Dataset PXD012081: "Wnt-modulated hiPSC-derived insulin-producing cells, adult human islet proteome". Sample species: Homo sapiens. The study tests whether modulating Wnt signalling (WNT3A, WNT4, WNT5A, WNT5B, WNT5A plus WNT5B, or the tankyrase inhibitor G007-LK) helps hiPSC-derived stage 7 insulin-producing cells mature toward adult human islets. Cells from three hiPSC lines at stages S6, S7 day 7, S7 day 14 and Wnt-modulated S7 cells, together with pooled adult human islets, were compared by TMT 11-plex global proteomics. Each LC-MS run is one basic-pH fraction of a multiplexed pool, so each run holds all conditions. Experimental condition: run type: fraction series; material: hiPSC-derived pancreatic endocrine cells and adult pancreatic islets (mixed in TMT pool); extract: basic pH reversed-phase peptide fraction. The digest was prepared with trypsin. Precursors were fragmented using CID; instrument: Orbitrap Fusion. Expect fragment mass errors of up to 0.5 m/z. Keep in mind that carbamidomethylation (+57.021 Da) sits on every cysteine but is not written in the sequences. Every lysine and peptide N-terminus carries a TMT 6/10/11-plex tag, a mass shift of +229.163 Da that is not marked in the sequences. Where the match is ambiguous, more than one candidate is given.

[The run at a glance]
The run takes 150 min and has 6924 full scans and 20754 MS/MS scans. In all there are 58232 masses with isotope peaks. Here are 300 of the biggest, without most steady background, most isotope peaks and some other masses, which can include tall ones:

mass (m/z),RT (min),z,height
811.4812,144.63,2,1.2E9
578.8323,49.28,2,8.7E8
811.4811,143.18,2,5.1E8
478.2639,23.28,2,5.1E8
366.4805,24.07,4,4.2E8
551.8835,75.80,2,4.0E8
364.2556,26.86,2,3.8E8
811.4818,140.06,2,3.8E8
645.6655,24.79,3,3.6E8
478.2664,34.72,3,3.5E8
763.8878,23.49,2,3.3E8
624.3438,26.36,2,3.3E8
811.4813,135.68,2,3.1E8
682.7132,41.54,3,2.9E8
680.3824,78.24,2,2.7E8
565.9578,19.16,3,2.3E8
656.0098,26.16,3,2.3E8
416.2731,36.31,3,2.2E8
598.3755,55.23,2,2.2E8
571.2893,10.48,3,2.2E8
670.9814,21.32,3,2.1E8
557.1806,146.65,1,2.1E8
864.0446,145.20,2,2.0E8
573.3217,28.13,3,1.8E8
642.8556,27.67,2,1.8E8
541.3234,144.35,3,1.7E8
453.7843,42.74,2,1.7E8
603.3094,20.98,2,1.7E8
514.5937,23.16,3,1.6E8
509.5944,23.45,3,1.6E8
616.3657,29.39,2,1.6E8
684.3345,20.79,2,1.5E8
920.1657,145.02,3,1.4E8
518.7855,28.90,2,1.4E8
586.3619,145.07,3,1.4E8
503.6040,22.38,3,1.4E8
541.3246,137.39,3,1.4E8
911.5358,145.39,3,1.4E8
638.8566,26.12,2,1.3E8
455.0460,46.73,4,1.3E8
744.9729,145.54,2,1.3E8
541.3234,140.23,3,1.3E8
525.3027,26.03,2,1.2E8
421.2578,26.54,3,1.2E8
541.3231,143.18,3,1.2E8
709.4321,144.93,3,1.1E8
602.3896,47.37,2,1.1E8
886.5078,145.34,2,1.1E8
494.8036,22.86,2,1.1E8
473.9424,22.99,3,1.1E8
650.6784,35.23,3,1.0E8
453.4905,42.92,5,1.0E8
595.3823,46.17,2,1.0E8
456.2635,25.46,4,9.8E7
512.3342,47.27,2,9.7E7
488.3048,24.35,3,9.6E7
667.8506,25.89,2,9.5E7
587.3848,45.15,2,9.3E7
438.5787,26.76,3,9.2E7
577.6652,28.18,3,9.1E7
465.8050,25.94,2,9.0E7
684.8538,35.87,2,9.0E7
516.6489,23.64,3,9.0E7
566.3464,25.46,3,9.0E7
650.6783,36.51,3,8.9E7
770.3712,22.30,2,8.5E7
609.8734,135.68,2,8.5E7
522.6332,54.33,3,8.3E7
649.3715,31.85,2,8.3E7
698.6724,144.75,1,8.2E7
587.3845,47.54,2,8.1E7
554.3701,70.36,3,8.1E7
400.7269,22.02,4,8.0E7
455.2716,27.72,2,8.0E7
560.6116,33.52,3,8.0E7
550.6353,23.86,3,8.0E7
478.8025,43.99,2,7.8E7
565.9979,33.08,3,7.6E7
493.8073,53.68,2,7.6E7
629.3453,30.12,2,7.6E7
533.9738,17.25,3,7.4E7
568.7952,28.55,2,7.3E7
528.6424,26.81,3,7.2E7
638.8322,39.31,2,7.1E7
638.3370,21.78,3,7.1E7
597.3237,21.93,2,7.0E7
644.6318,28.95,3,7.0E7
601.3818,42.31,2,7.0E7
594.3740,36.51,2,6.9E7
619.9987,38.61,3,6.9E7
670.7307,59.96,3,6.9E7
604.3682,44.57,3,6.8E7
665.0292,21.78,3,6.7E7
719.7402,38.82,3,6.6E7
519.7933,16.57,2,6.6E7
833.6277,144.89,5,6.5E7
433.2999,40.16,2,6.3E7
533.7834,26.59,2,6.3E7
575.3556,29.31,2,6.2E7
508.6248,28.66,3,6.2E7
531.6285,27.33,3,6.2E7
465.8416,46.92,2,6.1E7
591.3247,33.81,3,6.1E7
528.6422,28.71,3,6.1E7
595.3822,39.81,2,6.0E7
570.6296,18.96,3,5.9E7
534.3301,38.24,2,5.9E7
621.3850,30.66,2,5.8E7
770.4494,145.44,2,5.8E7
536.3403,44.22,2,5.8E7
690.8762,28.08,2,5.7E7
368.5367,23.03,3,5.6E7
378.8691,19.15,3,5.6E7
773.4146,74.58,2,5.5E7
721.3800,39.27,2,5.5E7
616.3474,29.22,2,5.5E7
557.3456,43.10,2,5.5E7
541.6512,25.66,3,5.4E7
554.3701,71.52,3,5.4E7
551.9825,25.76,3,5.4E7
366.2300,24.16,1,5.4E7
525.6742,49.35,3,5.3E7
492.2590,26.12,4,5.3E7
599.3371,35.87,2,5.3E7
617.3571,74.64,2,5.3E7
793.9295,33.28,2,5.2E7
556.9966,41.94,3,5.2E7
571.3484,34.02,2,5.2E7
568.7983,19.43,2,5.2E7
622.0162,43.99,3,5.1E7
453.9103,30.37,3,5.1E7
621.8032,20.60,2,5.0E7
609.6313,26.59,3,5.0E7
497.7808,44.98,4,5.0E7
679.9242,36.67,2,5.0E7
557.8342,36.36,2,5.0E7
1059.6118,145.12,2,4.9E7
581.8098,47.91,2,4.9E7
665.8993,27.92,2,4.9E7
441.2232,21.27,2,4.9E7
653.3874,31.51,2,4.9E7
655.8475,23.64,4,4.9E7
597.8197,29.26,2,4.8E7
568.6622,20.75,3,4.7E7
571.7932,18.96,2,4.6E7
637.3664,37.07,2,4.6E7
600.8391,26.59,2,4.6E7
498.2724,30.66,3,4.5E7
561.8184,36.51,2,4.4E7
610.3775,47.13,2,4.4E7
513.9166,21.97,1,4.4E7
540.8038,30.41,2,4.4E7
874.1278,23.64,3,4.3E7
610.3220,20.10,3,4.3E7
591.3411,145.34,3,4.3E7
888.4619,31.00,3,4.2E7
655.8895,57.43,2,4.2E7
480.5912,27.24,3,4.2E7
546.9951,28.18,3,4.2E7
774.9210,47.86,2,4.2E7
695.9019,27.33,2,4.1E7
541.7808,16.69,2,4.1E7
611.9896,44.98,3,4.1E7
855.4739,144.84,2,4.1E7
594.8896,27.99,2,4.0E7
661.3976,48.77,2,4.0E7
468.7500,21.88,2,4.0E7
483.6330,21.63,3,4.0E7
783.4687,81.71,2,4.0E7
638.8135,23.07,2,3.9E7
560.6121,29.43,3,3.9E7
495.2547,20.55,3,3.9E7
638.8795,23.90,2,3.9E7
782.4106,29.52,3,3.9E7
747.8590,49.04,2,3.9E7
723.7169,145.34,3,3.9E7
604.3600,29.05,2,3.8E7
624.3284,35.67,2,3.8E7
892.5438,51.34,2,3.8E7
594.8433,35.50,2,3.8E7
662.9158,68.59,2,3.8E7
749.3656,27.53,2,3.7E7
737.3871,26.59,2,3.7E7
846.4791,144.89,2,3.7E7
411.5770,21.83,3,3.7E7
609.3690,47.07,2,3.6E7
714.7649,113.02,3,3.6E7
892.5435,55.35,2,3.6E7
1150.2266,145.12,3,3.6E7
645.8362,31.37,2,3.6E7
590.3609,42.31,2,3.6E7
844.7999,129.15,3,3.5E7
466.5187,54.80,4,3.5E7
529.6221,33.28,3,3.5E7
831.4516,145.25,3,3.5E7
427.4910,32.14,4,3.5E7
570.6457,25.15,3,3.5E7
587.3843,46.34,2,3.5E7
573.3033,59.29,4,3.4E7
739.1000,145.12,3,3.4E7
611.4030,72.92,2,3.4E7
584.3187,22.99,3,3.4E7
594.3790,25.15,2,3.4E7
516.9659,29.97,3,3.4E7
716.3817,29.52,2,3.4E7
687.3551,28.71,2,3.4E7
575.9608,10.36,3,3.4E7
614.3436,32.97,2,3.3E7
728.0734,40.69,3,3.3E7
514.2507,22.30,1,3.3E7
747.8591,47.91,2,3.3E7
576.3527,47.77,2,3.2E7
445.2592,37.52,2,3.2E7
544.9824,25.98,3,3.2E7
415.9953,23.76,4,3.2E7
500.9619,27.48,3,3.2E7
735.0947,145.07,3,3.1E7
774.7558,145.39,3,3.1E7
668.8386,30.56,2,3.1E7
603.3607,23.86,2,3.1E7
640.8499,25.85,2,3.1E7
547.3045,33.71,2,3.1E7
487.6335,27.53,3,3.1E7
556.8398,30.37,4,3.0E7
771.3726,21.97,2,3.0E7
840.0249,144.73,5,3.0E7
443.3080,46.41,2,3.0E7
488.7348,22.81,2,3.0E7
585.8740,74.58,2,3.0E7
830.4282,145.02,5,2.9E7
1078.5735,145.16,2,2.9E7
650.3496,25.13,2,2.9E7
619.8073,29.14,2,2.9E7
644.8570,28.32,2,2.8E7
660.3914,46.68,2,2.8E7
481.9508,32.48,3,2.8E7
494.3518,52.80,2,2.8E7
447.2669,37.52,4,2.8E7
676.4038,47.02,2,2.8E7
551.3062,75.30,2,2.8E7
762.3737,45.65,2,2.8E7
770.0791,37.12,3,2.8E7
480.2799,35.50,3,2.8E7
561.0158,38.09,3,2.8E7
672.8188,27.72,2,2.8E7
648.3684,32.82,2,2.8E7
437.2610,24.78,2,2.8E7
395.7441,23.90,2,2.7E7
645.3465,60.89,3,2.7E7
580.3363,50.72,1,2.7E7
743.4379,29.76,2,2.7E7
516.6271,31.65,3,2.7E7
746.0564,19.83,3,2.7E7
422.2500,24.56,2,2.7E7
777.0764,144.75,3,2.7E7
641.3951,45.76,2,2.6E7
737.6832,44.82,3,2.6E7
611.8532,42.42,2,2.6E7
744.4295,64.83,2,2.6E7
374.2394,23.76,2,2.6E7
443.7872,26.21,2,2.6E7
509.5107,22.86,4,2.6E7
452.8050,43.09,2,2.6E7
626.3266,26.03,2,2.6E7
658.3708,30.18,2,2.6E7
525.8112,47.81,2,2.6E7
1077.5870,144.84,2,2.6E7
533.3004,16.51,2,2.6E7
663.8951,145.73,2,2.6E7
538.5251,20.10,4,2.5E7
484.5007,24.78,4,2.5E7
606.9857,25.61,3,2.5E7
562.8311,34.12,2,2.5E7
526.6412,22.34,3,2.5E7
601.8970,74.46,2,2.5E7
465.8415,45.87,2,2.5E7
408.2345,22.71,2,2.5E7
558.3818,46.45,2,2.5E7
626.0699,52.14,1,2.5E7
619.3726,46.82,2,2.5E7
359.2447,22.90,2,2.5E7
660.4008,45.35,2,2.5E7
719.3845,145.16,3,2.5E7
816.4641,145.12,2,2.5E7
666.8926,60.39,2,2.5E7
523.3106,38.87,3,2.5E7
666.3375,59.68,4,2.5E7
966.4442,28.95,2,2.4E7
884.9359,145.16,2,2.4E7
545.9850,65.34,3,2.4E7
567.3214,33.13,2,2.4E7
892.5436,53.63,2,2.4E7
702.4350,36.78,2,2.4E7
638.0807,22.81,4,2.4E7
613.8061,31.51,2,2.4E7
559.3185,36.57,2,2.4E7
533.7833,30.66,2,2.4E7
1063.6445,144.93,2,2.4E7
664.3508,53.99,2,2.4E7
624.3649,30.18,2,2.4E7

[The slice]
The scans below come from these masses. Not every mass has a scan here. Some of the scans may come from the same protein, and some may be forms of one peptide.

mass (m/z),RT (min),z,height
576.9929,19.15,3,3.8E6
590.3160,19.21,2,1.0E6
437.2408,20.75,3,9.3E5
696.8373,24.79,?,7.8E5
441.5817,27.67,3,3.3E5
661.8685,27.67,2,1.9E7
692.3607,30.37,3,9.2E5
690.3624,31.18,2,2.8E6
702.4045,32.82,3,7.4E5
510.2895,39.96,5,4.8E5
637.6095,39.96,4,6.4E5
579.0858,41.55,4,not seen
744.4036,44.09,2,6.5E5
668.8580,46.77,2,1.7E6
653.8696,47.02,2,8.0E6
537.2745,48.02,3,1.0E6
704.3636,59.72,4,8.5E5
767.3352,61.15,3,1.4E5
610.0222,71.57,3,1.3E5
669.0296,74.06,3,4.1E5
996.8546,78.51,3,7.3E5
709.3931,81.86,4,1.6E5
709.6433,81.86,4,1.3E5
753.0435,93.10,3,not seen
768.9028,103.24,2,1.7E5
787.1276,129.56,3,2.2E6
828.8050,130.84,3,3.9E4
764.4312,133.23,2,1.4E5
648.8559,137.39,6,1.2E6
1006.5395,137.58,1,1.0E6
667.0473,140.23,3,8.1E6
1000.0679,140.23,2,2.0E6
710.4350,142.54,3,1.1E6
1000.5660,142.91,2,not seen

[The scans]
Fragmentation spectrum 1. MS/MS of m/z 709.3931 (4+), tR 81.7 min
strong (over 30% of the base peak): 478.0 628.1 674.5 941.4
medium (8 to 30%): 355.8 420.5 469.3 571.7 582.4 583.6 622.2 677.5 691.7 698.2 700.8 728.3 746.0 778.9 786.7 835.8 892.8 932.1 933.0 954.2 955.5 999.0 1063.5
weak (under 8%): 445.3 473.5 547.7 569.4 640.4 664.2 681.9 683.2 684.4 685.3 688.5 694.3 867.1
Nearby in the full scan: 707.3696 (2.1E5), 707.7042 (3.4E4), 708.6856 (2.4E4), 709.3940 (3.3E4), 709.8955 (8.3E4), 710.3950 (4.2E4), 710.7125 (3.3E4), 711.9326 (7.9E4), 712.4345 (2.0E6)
First choice: SQHQEDPNNTSLLTNKPALLR
Est. probability: 99%
From: Nipped-B-like protein (NIPBL, Q6KC79)
Fragment ions: y15++ = 941.4; b6++ = 478.0; y9++ or y15+++ = 628.1; y11++ = 728.3; y16++ = 999.0; b4++ = 355.8; b3 = 582.4; y13++ = 835.8; y17++ = 1063.5; b5++ = 420.5; y12++ = 778.9; y14++ = 892.8; y8++ = 571.7; y15-H2O++ = 932.1; b10-H2O++ = 681.9; y5 = 569.4; b2 = 445.3; b9++ = 640.4

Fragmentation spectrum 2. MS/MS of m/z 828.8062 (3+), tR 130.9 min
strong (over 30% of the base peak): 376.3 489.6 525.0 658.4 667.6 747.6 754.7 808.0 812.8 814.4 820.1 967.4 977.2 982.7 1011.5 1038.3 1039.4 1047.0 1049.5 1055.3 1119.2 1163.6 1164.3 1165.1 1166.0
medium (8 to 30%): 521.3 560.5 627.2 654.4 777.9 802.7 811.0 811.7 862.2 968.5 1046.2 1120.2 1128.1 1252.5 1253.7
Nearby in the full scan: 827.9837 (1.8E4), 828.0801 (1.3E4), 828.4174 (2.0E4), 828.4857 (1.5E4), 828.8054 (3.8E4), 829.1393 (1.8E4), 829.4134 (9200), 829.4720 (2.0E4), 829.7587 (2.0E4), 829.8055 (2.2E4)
First choice: YAGPEDDAAITLAFSKK
Est. probability: 99%
From: DNA topoisomerase 2-beta (TOP2B, Q02880)
Fragment ions: y10++ = 754.7; y16++ = 1047.0; y4 = 967.4; b16++ = 1055.3; y5 = 1038.3; y3 = 820.1; y15++ = 1011.5; y14++ = 982.7; b7 = 977.2; y1 = 376.3; b9 = 1119.2; y5 iso1 = 1039.4; b8++ = 525.0; b11++ = 667.6; y11-H2O++ = 802.7; y4 iso1 = 968.5; b9 iso1 = 1120.2; b6 = 862.2; b9++ = 560.5; y11++ = 811.7; y7++ = 627.2; y7 = 1252.5

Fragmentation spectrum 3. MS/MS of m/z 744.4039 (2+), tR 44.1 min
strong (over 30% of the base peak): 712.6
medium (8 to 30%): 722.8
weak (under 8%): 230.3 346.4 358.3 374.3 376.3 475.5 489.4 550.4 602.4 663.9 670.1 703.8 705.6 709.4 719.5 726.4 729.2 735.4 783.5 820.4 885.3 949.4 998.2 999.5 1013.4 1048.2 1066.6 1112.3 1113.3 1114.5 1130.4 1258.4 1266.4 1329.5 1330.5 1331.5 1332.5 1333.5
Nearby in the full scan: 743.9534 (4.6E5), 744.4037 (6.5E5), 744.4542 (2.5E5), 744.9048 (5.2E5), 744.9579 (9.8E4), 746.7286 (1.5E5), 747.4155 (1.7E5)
First choice: QM[Oxidation]YDMVVK
Est. probability: 80%
Also possible: QMYDM[Oxidation]VVK - 10%
The doubt is over which residue is modified.
From: Inner nuclear membrane protein Man1 (LEMD3, Q9Y2U8)
Fragment ions, assuming the first: y4 = 705.6; y1 = 376.3; prec-H2O++ = 735.4; b4 = 783.5; y2 = 475.5

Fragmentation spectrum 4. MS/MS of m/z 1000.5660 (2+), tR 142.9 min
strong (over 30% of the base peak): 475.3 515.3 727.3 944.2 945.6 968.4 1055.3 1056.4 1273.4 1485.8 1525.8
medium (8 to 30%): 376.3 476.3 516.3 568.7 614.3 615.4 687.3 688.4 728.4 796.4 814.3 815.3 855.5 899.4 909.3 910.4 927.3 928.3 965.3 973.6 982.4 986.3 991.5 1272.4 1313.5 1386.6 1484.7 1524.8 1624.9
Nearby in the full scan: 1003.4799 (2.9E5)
First choice: LGDVISIQ[Deamidated]PCPDVK
Est. probability: 70%
From: Transitional endoplasmic reticulum ATPase (VCP, P55072), if the peptide is right
Fragment ions: b8 = 1056.4; y6 = 944.2; b3 = 515.3; y2 = 475.3; b12 = 1525.8; y11 = 1485.8; y9 = 1273.4; b5 = 727.3; b4 = 614.3; b7 or y6-NH3 = 927.3; b6 = 814.3; y4 = 687.3; y2 iso1 = 476.3; b7-H2O = 909.3; b3 iso1 = 516.3; y10 = 1386.6; b6 iso1 = 815.3; y1 = 376.3; a7 = 899.4; b6-H2O = 796.4; b13 = 1624.9; b10 = 1313.5; b4 iso1 = 615.4; prec-H2O++ = 991.5; y4 iso1 = 688.4

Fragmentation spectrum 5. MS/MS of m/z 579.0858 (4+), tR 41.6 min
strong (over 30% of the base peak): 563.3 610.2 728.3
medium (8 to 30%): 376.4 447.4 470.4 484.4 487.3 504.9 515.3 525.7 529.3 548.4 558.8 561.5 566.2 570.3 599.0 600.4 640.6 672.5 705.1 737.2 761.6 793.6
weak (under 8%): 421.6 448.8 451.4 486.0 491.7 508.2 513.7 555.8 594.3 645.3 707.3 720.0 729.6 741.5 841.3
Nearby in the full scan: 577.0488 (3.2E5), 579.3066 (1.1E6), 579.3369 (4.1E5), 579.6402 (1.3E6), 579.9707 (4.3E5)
First choice: AADLQLEM[Oxidation]TQKPHK
Est. probability: 99%
From: Branched-chain-amino-acid aminotransferase, mitochondrial (BCAT2, O15382)
Fragment ions: b5 = 728.3; y3 or b9++ = 610.2; y8++ = 737.2; y7++ = 672.5; b3 = 487.3; y6++ = 599.0; y1 = 376.4; y9++ = 793.6; b4 = 600.4; y5++ = 548.4; y4++ = 484.4; y7+++ = 448.8; b6 = 841.3

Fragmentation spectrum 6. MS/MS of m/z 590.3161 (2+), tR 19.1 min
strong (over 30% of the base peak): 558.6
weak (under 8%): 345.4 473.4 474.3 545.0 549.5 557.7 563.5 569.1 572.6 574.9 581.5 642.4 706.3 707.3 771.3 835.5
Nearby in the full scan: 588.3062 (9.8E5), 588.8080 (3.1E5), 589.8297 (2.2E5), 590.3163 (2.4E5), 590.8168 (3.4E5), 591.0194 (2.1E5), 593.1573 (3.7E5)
First choice: M[Oxidation]TVEEAVR
Est. probability: 90%
From: Dystonin (DST, Q03001)
Fragment ions: prec-H2O++ = 581.5; y4 = 474.3; y3 = 345.4; b5 = 835.5

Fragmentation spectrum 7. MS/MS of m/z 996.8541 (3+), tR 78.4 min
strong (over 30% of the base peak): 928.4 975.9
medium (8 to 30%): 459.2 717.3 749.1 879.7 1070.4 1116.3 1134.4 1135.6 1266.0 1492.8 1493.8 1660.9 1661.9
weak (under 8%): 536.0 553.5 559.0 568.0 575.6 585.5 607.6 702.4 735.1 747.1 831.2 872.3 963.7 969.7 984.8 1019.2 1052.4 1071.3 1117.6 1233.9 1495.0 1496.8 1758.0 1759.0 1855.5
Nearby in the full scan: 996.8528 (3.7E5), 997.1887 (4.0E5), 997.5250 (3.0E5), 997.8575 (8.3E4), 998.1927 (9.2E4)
First choice: M[Oxidation]KEPSSPPPAPTSSTFGLQDGNLR
Est. probability: 90%
From: MICOS complex subunit MIC25 (CHCHD6, Q9BRQ6)
Fragment ions: y18++ = 928.4; y17++ = 879.7; y14 = 1492.8; y14 iso1 = 1493.8; b2-NH3 = 717.3; b10++ = 749.1; b20++ = 1266.0; y4 = 459.2; y16 iso1 = 1661.9; y16 = 1660.9; y14++ = 747.1; y17 iso1 = 1759.0; y8 = 872.3; y17 = 1758.0; b6++ = 568.0; b10 = 1496.8; y16++ = 831.2; y6 = 702.4

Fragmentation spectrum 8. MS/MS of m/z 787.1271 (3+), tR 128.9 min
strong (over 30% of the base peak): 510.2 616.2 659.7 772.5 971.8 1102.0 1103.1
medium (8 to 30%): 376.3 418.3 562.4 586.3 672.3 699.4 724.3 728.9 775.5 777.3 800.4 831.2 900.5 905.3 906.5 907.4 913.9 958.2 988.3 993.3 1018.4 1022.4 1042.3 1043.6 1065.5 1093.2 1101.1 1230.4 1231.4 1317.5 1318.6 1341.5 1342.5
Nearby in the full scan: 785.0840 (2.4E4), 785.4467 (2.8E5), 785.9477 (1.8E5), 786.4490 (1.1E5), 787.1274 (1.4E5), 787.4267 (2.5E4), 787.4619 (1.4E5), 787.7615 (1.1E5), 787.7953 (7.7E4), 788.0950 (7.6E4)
First choice: STPAITLESPDIKYPLR
Est. probability: 99%
From: NADH-cytochrome b5 reductase 3 (CYB5R3, P00387)
Fragment ions: y6++ = 510.2; y9++ = 659.7; y15++ = 971.8; y8++ = 616.2; b16++ = 1093.2; b8 = 1042.3; y5 = 905.3; b5 = 699.4; b4 = 586.3; b14++ = 988.3; y8 = 1230.4; y12++ = 831.2; y16++ = 1022.4; b6 = 800.4; b11 = 1341.5; y14-H2O++ = 913.9; y8 iso1 = 1231.4; b11 iso1 = 1342.5; y9 = 1317.5; y10++ = 724.3; y6 = 1018.4; y9 iso1 = 1318.6

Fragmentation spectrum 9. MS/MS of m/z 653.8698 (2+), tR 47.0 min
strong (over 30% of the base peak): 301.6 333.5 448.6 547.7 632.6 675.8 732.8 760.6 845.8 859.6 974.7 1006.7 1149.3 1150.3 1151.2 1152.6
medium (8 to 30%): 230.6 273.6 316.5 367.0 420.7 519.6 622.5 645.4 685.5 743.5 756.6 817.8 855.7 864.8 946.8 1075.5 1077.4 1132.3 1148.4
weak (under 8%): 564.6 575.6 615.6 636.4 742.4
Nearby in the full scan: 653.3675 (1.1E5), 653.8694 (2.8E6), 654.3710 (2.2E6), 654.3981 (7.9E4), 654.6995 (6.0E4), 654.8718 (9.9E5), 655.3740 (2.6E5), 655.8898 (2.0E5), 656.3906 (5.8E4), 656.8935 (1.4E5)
First choice: AFVQGLETGR
Est. probability: 99%
From: Glypican-2 (GPC2, Q8N158)
Fragment ions: y6 = 632.6; b7 = 974.7; y9 = 1006.7; b5 = 732.8; b2 = 448.6; b3 = 547.7; y3 = 333.5; y8 = 859.6; b6 = 845.8; b4 = 675.8; b1 = 301.6; y7 = 760.6; prec-H2O++ = 645.4; a1 = 273.6; y7-NH3 = 743.5; a2 = 420.7; a6 = 817.8; a3 = 519.6; a7 = 946.8; y3-NH3 = 316.5; y5 = 575.6; y7-H2O = 742.4; y6-NH3 = 615.6

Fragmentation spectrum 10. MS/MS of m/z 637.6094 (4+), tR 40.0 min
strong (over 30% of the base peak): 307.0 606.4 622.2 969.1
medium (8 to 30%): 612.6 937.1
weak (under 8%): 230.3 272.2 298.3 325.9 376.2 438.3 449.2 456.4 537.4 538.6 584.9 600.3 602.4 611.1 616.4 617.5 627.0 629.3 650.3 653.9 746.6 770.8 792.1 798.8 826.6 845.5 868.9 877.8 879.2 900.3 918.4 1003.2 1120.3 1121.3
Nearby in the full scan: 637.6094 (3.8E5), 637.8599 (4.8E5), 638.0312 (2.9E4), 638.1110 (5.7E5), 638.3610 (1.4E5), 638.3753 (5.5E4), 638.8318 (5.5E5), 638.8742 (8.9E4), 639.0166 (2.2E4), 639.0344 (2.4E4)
First choice: AHVIVM[Oxidation]AATNRPNSIDPALRR
Est. probability: 90%
From: Transitional endoplasmic reticulum ATPase (VCP, P55072)
Fragment ions: y5++ = 307.0; y5 = 612.6; b3 = 537.4; b2 = 438.3; b4++ = 325.9; y16++ = 900.3; y15++ = 826.6; b4 = 650.3

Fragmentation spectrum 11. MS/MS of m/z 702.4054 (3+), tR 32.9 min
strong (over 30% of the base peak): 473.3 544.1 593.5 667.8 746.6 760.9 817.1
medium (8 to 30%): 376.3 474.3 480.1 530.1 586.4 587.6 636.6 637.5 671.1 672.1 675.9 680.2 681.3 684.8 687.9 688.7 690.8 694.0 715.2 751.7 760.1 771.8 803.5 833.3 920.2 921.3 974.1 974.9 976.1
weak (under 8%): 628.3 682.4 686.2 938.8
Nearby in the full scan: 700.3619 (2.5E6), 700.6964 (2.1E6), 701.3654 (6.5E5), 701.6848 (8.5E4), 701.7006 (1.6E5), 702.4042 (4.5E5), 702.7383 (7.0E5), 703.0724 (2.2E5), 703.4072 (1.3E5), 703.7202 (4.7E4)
First choice: KQQNEVSSCIPK
Est. probability: 99%
From: HAUS augmin-like complex subunit 2 (HAUS2, Q9NVX0)
Fragment ions: y2 = 473.3; b5++ = 544.1; b10++ = 817.1; b6++ = 593.5; y4 = 746.6; b2 = 715.2; y2 iso1 = 474.3; y6 = 920.2; y11++ or b9++ = 760.1; b8++ = 680.2; b7++ = 636.6; y5 = 833.3; y6 iso1 = 921.3; y3 = 586.4; y1 = 376.3

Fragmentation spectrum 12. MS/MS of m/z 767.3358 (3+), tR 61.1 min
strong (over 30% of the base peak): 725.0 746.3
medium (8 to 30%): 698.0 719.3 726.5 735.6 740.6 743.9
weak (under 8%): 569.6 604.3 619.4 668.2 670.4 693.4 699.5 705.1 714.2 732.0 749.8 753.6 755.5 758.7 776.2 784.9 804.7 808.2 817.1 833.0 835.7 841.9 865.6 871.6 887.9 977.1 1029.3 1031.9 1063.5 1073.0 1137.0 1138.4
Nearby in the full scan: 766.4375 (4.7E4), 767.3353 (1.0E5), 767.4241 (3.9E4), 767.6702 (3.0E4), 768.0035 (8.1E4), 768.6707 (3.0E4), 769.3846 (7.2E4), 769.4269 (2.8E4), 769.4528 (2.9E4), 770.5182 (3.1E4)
First choice: FM[Oxidation]PAAEGTICGHDM[Oxidation]WCR
Est. probability: 90%
From: A disintegrin and metalloproteinase with thrombospondin motifs 16 (ADAMTS16, Q8TE57)
Fragment ions: y4 = 668.2; b16++ = 1063.5

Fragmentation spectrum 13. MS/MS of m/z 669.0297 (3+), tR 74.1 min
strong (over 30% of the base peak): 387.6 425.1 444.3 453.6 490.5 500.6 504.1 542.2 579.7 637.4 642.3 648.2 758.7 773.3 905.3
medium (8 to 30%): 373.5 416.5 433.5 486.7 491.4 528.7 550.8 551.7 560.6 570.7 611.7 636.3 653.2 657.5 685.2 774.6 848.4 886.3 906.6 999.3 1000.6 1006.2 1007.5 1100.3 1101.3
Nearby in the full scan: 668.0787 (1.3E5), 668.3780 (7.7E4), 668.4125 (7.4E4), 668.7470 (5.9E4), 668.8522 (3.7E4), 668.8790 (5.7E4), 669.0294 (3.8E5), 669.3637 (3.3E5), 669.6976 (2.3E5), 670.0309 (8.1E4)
First choice: QMFHIITGPNM[Oxidation]GGK
Est. probability: 99%
From: DNA mismatch repair protein Msh2 (MSH2, P43246)
Fragment ions: b4++ = 387.6; y8++ = 504.1; y7++ = 453.6; y3 = 490.5; y7 = 905.3; y4 = 637.4; b8++ = 579.7; y12++ or b11++ = 758.7; b4 = 773.3; y6 = 848.4; b3 = 636.3; b7++ = 550.8; y9++ = 560.6; y11++ or b10++ = 685.2; b5 = 886.3; y3 iso1 = 491.4; y2 = 433.5

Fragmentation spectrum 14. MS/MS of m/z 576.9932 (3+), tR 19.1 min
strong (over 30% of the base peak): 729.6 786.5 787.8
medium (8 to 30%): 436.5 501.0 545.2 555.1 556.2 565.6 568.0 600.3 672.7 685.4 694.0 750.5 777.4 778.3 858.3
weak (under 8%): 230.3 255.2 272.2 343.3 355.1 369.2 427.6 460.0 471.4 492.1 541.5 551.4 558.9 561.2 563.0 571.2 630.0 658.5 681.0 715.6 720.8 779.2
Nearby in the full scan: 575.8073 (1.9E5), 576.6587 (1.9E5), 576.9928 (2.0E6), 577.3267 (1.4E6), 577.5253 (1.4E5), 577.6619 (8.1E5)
First choice: LQEEEQKNPR
Est. probability: 99%
From: Vang-like protein 2 (VANGL2, Q9ULK5)
Fragment ions: b8++ = 729.6; y7++ = 565.6; y6++ = 501.0; y5++ = 436.5; b7++ = 672.7; y9++ = 694.0; b3 = 600.3; b5 = 858.3; prec-H2O+++ = 571.2; b2 = 471.4; b1 = 343.3; y2 = 272.2; y8++ = 630.0; y2-NH3 = 255.2; y3-NH3 = 369.2

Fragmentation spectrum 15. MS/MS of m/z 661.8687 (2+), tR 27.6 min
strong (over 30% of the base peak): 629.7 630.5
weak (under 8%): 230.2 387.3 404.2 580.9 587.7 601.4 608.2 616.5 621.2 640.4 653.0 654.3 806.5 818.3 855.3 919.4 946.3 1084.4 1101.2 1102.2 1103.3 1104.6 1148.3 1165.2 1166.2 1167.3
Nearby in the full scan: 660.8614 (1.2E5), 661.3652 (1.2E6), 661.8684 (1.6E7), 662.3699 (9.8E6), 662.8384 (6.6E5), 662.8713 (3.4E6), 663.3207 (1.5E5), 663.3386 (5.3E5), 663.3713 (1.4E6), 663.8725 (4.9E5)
First choice: M[Oxidation]QSTLISAAR
Est. probability: 99%
From: DNA mismatch repair protein Msh2 (MSH2, P43246)
Fragment ions: y6 = 630.5; prec-H2O++ = 653.0; y9 = 946.3

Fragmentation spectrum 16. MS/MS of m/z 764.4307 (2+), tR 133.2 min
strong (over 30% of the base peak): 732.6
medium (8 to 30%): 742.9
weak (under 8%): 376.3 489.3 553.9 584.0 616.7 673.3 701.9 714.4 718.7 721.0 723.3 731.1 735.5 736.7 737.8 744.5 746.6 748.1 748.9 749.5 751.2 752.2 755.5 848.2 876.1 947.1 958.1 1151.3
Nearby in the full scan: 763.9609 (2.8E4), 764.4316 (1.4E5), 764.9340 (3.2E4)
First choice: M[Oxidation]GFAVLLVNYR
Est. probability: 90%
From: Acylamino-acid-releasing enzyme (APEH, P13798)
Fragment ions: a5 = 723.3; b5 = 751.2; prec-H2O++ = 755.5

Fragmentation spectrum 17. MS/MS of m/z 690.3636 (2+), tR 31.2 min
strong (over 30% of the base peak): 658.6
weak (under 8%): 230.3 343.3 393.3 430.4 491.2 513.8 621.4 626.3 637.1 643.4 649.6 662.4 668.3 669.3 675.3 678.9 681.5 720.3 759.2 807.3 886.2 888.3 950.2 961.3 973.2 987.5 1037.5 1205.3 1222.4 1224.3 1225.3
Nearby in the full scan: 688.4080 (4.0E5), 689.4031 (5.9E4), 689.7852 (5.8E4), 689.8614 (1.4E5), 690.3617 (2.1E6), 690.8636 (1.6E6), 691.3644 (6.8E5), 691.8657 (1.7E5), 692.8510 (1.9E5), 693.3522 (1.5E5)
First choice: LSPYPSSPM[Oxidation]R
Est. probability: 90%
From: WD repeat-containing protein 47 (WDR47, O94967)
Fragment ions: prec-H2O++ = 681.5; b2 = 430.4; y9 = 1037.5

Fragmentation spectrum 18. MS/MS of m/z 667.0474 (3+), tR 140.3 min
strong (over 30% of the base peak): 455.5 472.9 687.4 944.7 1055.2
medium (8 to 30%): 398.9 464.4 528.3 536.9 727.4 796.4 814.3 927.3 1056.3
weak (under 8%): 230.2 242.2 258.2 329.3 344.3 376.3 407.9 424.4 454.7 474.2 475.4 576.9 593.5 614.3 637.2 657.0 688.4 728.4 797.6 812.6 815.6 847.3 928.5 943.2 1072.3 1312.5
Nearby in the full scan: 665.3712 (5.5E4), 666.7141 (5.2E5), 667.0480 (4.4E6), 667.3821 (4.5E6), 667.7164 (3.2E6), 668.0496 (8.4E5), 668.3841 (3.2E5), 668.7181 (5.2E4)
First choice: LGDVISIQPCPDVK
Est. probability: 99%
From: Transitional endoplasmic reticulum ATPase (VCP, P55072)
Fragment ions: y6++ = 472.9; y6 = 944.7; b7-H2O++ = 455.5; y4 = 687.4; b6-H2O = 796.4; b5 = 727.4; y7++ = 536.9; b6 = 814.3; b7++ = 464.4; b7 or y6-NH3 = 927.3; b3++ = 258.2; y1 = 376.3; b4 = 614.3; b13++ = 812.6; y4 iso1 = 688.4; y4++ = 344.3; y8++ = 593.5; y2 = 475.4; y9++ = 637.2; b6++ = 407.9; b5 iso1 = 728.4; b9++ = 576.9; y5++ = 424.4

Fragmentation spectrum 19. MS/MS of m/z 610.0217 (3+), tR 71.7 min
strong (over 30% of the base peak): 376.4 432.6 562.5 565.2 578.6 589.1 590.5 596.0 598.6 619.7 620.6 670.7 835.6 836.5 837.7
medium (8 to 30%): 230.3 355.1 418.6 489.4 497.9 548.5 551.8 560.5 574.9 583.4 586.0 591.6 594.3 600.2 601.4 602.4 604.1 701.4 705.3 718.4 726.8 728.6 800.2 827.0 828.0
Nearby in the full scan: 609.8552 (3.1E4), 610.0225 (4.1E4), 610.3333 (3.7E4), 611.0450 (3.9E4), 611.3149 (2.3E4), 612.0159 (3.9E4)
First choice: FKEMEDTIK
Est. probability: 99%
From: Dystonin (DST, Q03001)
Fragment ions: a3 = 835.6; y1 = 376.4; y3 = 590.5; b6++ = 619.7; b5++ = 562.5; b7++ = 670.7; b3++ = 432.6; b8++ or y8++ = 726.8; prec-H2O+++ = 604.1; y3 iso1 = 591.6; y2 = 489.4; b4++ = 497.9; y4 = 705.3

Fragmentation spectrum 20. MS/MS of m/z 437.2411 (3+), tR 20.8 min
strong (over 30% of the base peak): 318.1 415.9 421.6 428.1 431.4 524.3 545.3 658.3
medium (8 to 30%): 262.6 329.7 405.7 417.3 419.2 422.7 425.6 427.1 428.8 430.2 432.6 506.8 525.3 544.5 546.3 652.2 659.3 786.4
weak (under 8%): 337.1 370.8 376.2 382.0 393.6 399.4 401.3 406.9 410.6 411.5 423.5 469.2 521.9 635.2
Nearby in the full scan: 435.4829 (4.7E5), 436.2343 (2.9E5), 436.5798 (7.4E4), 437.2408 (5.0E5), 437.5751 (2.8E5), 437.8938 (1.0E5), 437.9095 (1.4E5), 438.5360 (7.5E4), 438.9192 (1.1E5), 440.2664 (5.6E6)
First choice: DSLIQPHDR
Est. probability: 99%
From: Inner nuclear membrane protein Man1 (LEMD3, Q9Y2U8)
Fragment ions: y4 = 524.3; b3 = 545.3; prec-H2O+++ = 431.4; b4 = 658.3; y4 iso1 = 525.3; y4++ = 262.6; b4++ = 329.7; b3 iso1 = 546.3; b5 = 786.4; y3 = 427.1; y5 = 652.2; b4 iso1 = 659.3; y5-NH3 = 635.2; b5++ = 393.6

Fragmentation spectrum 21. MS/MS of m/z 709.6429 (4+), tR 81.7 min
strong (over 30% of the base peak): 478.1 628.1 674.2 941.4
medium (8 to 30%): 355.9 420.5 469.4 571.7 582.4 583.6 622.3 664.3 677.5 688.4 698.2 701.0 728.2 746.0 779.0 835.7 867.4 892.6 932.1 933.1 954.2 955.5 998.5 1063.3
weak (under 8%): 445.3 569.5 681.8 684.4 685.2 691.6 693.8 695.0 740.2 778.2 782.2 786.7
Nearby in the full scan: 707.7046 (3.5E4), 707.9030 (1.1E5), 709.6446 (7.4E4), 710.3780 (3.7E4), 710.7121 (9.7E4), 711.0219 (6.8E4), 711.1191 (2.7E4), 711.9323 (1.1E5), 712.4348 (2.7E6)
First choice: SQHQEDPNNTSLLTNKPALLR selected as M+1
Est. probability: 60%
Also possible: SQHQEDPN[Deamidated]NTSLLTNKPALLR - 15%; SQHQEDPNN[Deamidated]TSLLTNKPALLR - 5%
From: Nipped-B-like protein (NIPBL, Q6KC79), if the peptide is right
Fragment ions, assuming the first: y15++ = 941.4; b6++ = 478.1; y9++ or y15+++ = 628.1; y11++ = 728.2; b3 = 582.4; b4++ = 355.9; y13++ = 835.7; y17++ = 1063.3; y16++ = 998.5; b5++ = 420.5; y8++ = 571.7; y15-H2O++ = 932.1; y14++ = 892.6; y12++ = 779.0; b2 = 445.3; y5 = 569.5; b10-H2O++ = 681.8; y10++ = 684.4

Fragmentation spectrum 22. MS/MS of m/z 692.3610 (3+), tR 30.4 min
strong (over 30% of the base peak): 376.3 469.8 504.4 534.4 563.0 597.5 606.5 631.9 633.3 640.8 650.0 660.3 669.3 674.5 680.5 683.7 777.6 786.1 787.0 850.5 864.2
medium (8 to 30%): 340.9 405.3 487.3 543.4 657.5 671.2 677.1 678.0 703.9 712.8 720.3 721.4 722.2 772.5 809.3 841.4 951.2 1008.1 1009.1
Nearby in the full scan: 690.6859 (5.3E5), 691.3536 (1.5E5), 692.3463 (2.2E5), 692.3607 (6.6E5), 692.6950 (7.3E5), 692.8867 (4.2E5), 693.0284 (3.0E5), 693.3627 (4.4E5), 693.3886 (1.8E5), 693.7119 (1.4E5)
First choice: LSLHEEEGSSGSEQK
Est. probability: 99%
From: Ankyrin-3 (ANK3, Q12955)
Fragment ions: b4 = 680.5; y5 or b13-H2O++ = 777.6; b7++ = 534.4; b8++ = 563.0; y2 = 504.4; b6++ = 469.8; b14++ = 850.5; b9++ = 606.5; y3 = 633.3; y6 = 864.2; y1 = 376.3; b10++ = 650.0; y4 = 720.3; b5++ = 405.3; b12++ = 722.2; b12-H2O++ = 712.8; b3 = 543.4; b5 = 809.3; b4++ = 340.9; y2-NH3 = 487.3; y4 iso1 = 721.4; b14-H2O++ = 841.4

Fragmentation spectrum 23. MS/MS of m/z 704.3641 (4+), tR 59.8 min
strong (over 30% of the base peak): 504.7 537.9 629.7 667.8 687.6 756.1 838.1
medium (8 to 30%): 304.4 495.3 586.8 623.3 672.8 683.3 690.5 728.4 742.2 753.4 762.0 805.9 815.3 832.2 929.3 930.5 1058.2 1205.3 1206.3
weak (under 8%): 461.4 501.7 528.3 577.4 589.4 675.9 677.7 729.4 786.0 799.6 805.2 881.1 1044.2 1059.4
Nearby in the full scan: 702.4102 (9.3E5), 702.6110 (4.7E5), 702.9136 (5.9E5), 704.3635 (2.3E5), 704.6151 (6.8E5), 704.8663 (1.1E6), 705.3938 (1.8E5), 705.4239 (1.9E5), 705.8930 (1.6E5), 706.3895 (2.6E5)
First choice: KPSTEGGEEHVFENSPVLDER
Est. probability: 99%
From: SAM and SH3 domain-containing protein 1 (SASH1, O94885)
Fragment ions: b19+++ = 838.1; b9++ = 687.6; b13+++ = 629.7; b10++ = 756.1; b8++ or b13-H2O+++ = 623.3; y6 = 728.4; y10 = 1205.3; y10 iso1 = 1206.3; y8 = 929.3; b17+++ = 762.0; b3-H2O = 753.4; y7 = 815.3; y9 = 1058.2; y6 iso1 = 729.4; b15++ = 1044.2; b11++ = 805.2; y13++ = 786.0

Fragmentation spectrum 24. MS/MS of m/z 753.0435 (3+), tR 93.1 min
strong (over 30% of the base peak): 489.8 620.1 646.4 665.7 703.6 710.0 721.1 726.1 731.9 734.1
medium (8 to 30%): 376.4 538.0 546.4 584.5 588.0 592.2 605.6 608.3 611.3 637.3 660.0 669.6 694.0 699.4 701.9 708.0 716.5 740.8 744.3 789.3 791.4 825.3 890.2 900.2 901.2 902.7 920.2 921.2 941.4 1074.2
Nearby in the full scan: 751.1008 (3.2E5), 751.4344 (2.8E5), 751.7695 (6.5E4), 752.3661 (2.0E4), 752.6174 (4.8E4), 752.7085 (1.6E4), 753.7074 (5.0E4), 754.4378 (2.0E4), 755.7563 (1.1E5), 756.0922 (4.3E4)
First choice: TFTDHM[Oxidation]LM[Oxidation]VEWNDK
Est. probability: 90%
From: Branched-chain-amino-acid aminotransferase, mitochondrial (BCAT2, O15382)
Fragment ions: b6++ = 489.8; b10++ = 734.1; b8++ = 620.1; b9++ = 669.6; y1 = 376.4; y4 = 791.4; y3 = 605.6; y5 = 920.2; b13++ = 941.4; b7++ = 546.4

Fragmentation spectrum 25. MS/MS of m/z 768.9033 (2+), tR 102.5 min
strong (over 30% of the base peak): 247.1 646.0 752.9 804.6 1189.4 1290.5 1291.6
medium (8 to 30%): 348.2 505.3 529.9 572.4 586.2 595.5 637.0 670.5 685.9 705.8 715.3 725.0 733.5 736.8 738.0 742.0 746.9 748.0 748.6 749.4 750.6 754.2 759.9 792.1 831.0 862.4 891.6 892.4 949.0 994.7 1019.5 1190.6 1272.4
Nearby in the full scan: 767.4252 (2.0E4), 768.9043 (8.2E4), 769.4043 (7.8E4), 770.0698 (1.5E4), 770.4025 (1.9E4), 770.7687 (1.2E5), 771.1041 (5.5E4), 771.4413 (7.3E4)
First choice: SVGM[Oxidation]IAGGTGITPM
Est. probability: 70%
From: NADH-cytochrome b5 reductase 3 (CYB5R3, P00387), if the peptide is right
Fragment ions: b12 = 1290.5; b11 = 1189.4; b12 iso1 = 1291.6; y9 or b6 = 804.6; y2 = 247.1; y3 = 348.2; b5 or y8 = 733.5; prec-H2O++ = 759.9; b11 iso1 = 1190.6; b5-H2O or y8-H2O = 715.3; b9 = 1019.5

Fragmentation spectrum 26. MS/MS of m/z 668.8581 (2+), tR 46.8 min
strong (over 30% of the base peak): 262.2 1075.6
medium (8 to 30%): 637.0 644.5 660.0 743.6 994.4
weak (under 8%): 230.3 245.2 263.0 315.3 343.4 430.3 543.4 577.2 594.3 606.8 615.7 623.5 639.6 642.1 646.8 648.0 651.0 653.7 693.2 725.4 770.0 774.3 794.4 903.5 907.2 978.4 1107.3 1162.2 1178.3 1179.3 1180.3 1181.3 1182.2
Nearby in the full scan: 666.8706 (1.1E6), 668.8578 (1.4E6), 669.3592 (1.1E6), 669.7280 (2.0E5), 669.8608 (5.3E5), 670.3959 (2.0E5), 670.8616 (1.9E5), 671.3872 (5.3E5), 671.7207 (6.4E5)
First choice: LSLTVCGDSR
Est. probability: 99%
From: Glypican-2 (GPC2, Q8N158)
Fragment ions: b8 = 1075.6; y2 = 262.2; y9 = 994.4; prec-H2O++ = 660.0; b5 = 743.6; b4 = 644.5; y7 = 794.4; b3 = 543.4; b6 = 903.5; b1 = 343.4; b2 = 430.3; b5-H2O = 725.4; a1 = 315.3; y5 = 594.3; y2-NH3 = 245.2; y5-NH3 = 577.2; y6 = 693.2

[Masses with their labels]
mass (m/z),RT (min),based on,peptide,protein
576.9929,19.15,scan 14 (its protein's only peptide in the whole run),LQEEEQKNPR,VANGL2 (rests on one peptide)
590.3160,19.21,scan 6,M[Oxidation]TVEEAVR,DST
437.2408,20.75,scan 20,DSLIQPHDR,LEMD3
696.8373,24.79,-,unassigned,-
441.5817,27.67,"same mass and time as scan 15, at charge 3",M[Oxidation]QSTLISAAR,MSH2
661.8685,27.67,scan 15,M[Oxidation]QSTLISAAR,MSH2
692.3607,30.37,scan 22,LSLHEEEGSSGSEQK,ANK3
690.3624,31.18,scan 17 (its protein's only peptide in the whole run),LSPYPSSPM[Oxidation]R,WDR47 (rests on one peptide)
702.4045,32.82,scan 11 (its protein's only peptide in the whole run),KQQNEVSSCIPK,HAUS2 (rests on one peptide)
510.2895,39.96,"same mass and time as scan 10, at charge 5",AHVIVM[Oxidation]AATNRPNSIDPALRR,VCP
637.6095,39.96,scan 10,AHVIVM[Oxidation]AATNRPNSIDPALRR,VCP
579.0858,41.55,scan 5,AADLQLEM[Oxidation]TQKPHK,BCAT2
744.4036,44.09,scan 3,QM[Oxidation]YDMVVK (site uncertain),LEMD3
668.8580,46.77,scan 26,LSLTVCGDSR,GPC2
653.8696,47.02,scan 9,AFVQGLETGR,GPC2
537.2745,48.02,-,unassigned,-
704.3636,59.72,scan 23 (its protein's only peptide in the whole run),KPSTEGGEEHVFENSPVLDER,SASH1 (rests on one peptide)
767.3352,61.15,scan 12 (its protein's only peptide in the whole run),FM[Oxidation]PAAEGTICGHDM[Oxidation]WCR,ADAMTS16 (rests on one peptide)
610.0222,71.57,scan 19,FKEMEDTIK,DST
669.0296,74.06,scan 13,QMFHIITGPNM[Oxidation]GGK,MSH2
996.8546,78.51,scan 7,M[Oxidation]KEPSSPPPAPTSSTFGLQDGNLR,CHCHD6
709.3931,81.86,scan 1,SQHQEDPNNTSLLTNKPALLR,NIPBL
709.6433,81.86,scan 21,SQHQEDPNNTSLLTNKPALLR selected as M+1 (uncertain),"NIPBL, if the peptide is right"
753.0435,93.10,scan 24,TFTDHM[Oxidation]LM[Oxidation]VEWNDK,BCAT2
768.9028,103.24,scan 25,SVGM[Oxidation]IAGGTGITPM (uncertain),"CYB5R3, if the peptide is right"
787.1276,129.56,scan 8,STPAITLESPDIKYPLR,CYB5R3
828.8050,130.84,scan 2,YAGPEDDAAITLAFSKK,TOP2B
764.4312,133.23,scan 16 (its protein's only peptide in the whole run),M[Oxidation]GFAVLLVNYR,APEH (rests on one peptide)
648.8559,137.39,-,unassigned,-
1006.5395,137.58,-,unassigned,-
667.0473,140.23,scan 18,LGDVISIQPCPDVK,VCP
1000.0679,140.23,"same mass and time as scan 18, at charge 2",LGDVISIQPCPDVK,VCP
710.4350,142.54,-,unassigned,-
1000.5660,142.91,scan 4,LGDVISIQ[Deamidated]PCPDVK (uncertain),"VCP, if the peptide is right"

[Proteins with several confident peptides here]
- Scans 3 and 20: 2 peptides of Inner nuclear membrane protein Man1 (LEMD3, Q9Y2U8). These scans cover residues 665-672 and 701-709 of its 911 residues.
- Scans 5 and 24: 2 peptides of Branched-chain-amino-acid aminotransferase, mitochondrial (BCAT2, O15382). These scans cover residues 34-47 and 60-73 of its 392 residues.
- Scans 6 and 19: 2 peptides of Dystonin (DST, Q03001). These scans cover residues 1794-1801 and 4353-4361 of its 7570 residues.
- Scans 9 and 26: 2 peptides of Glypican-2 (GPC2, Q8N158). These scans cover residues 226-235 and 408-417 of its 579 residues.
- Scans 10 and 18: 2 peptides of Transitional endoplasmic reticulum ATPase (VCP, P55072). These scans cover residues 96-109 and 339-359 of its 806 residues. Scan 4 may belong here too.
- Scans 13 and 15: 2 peptides of DNA mismatch repair protein Msh2 (MSH2, P43246). These scans cover residues 492-501 and 662-675 of its 934 residues.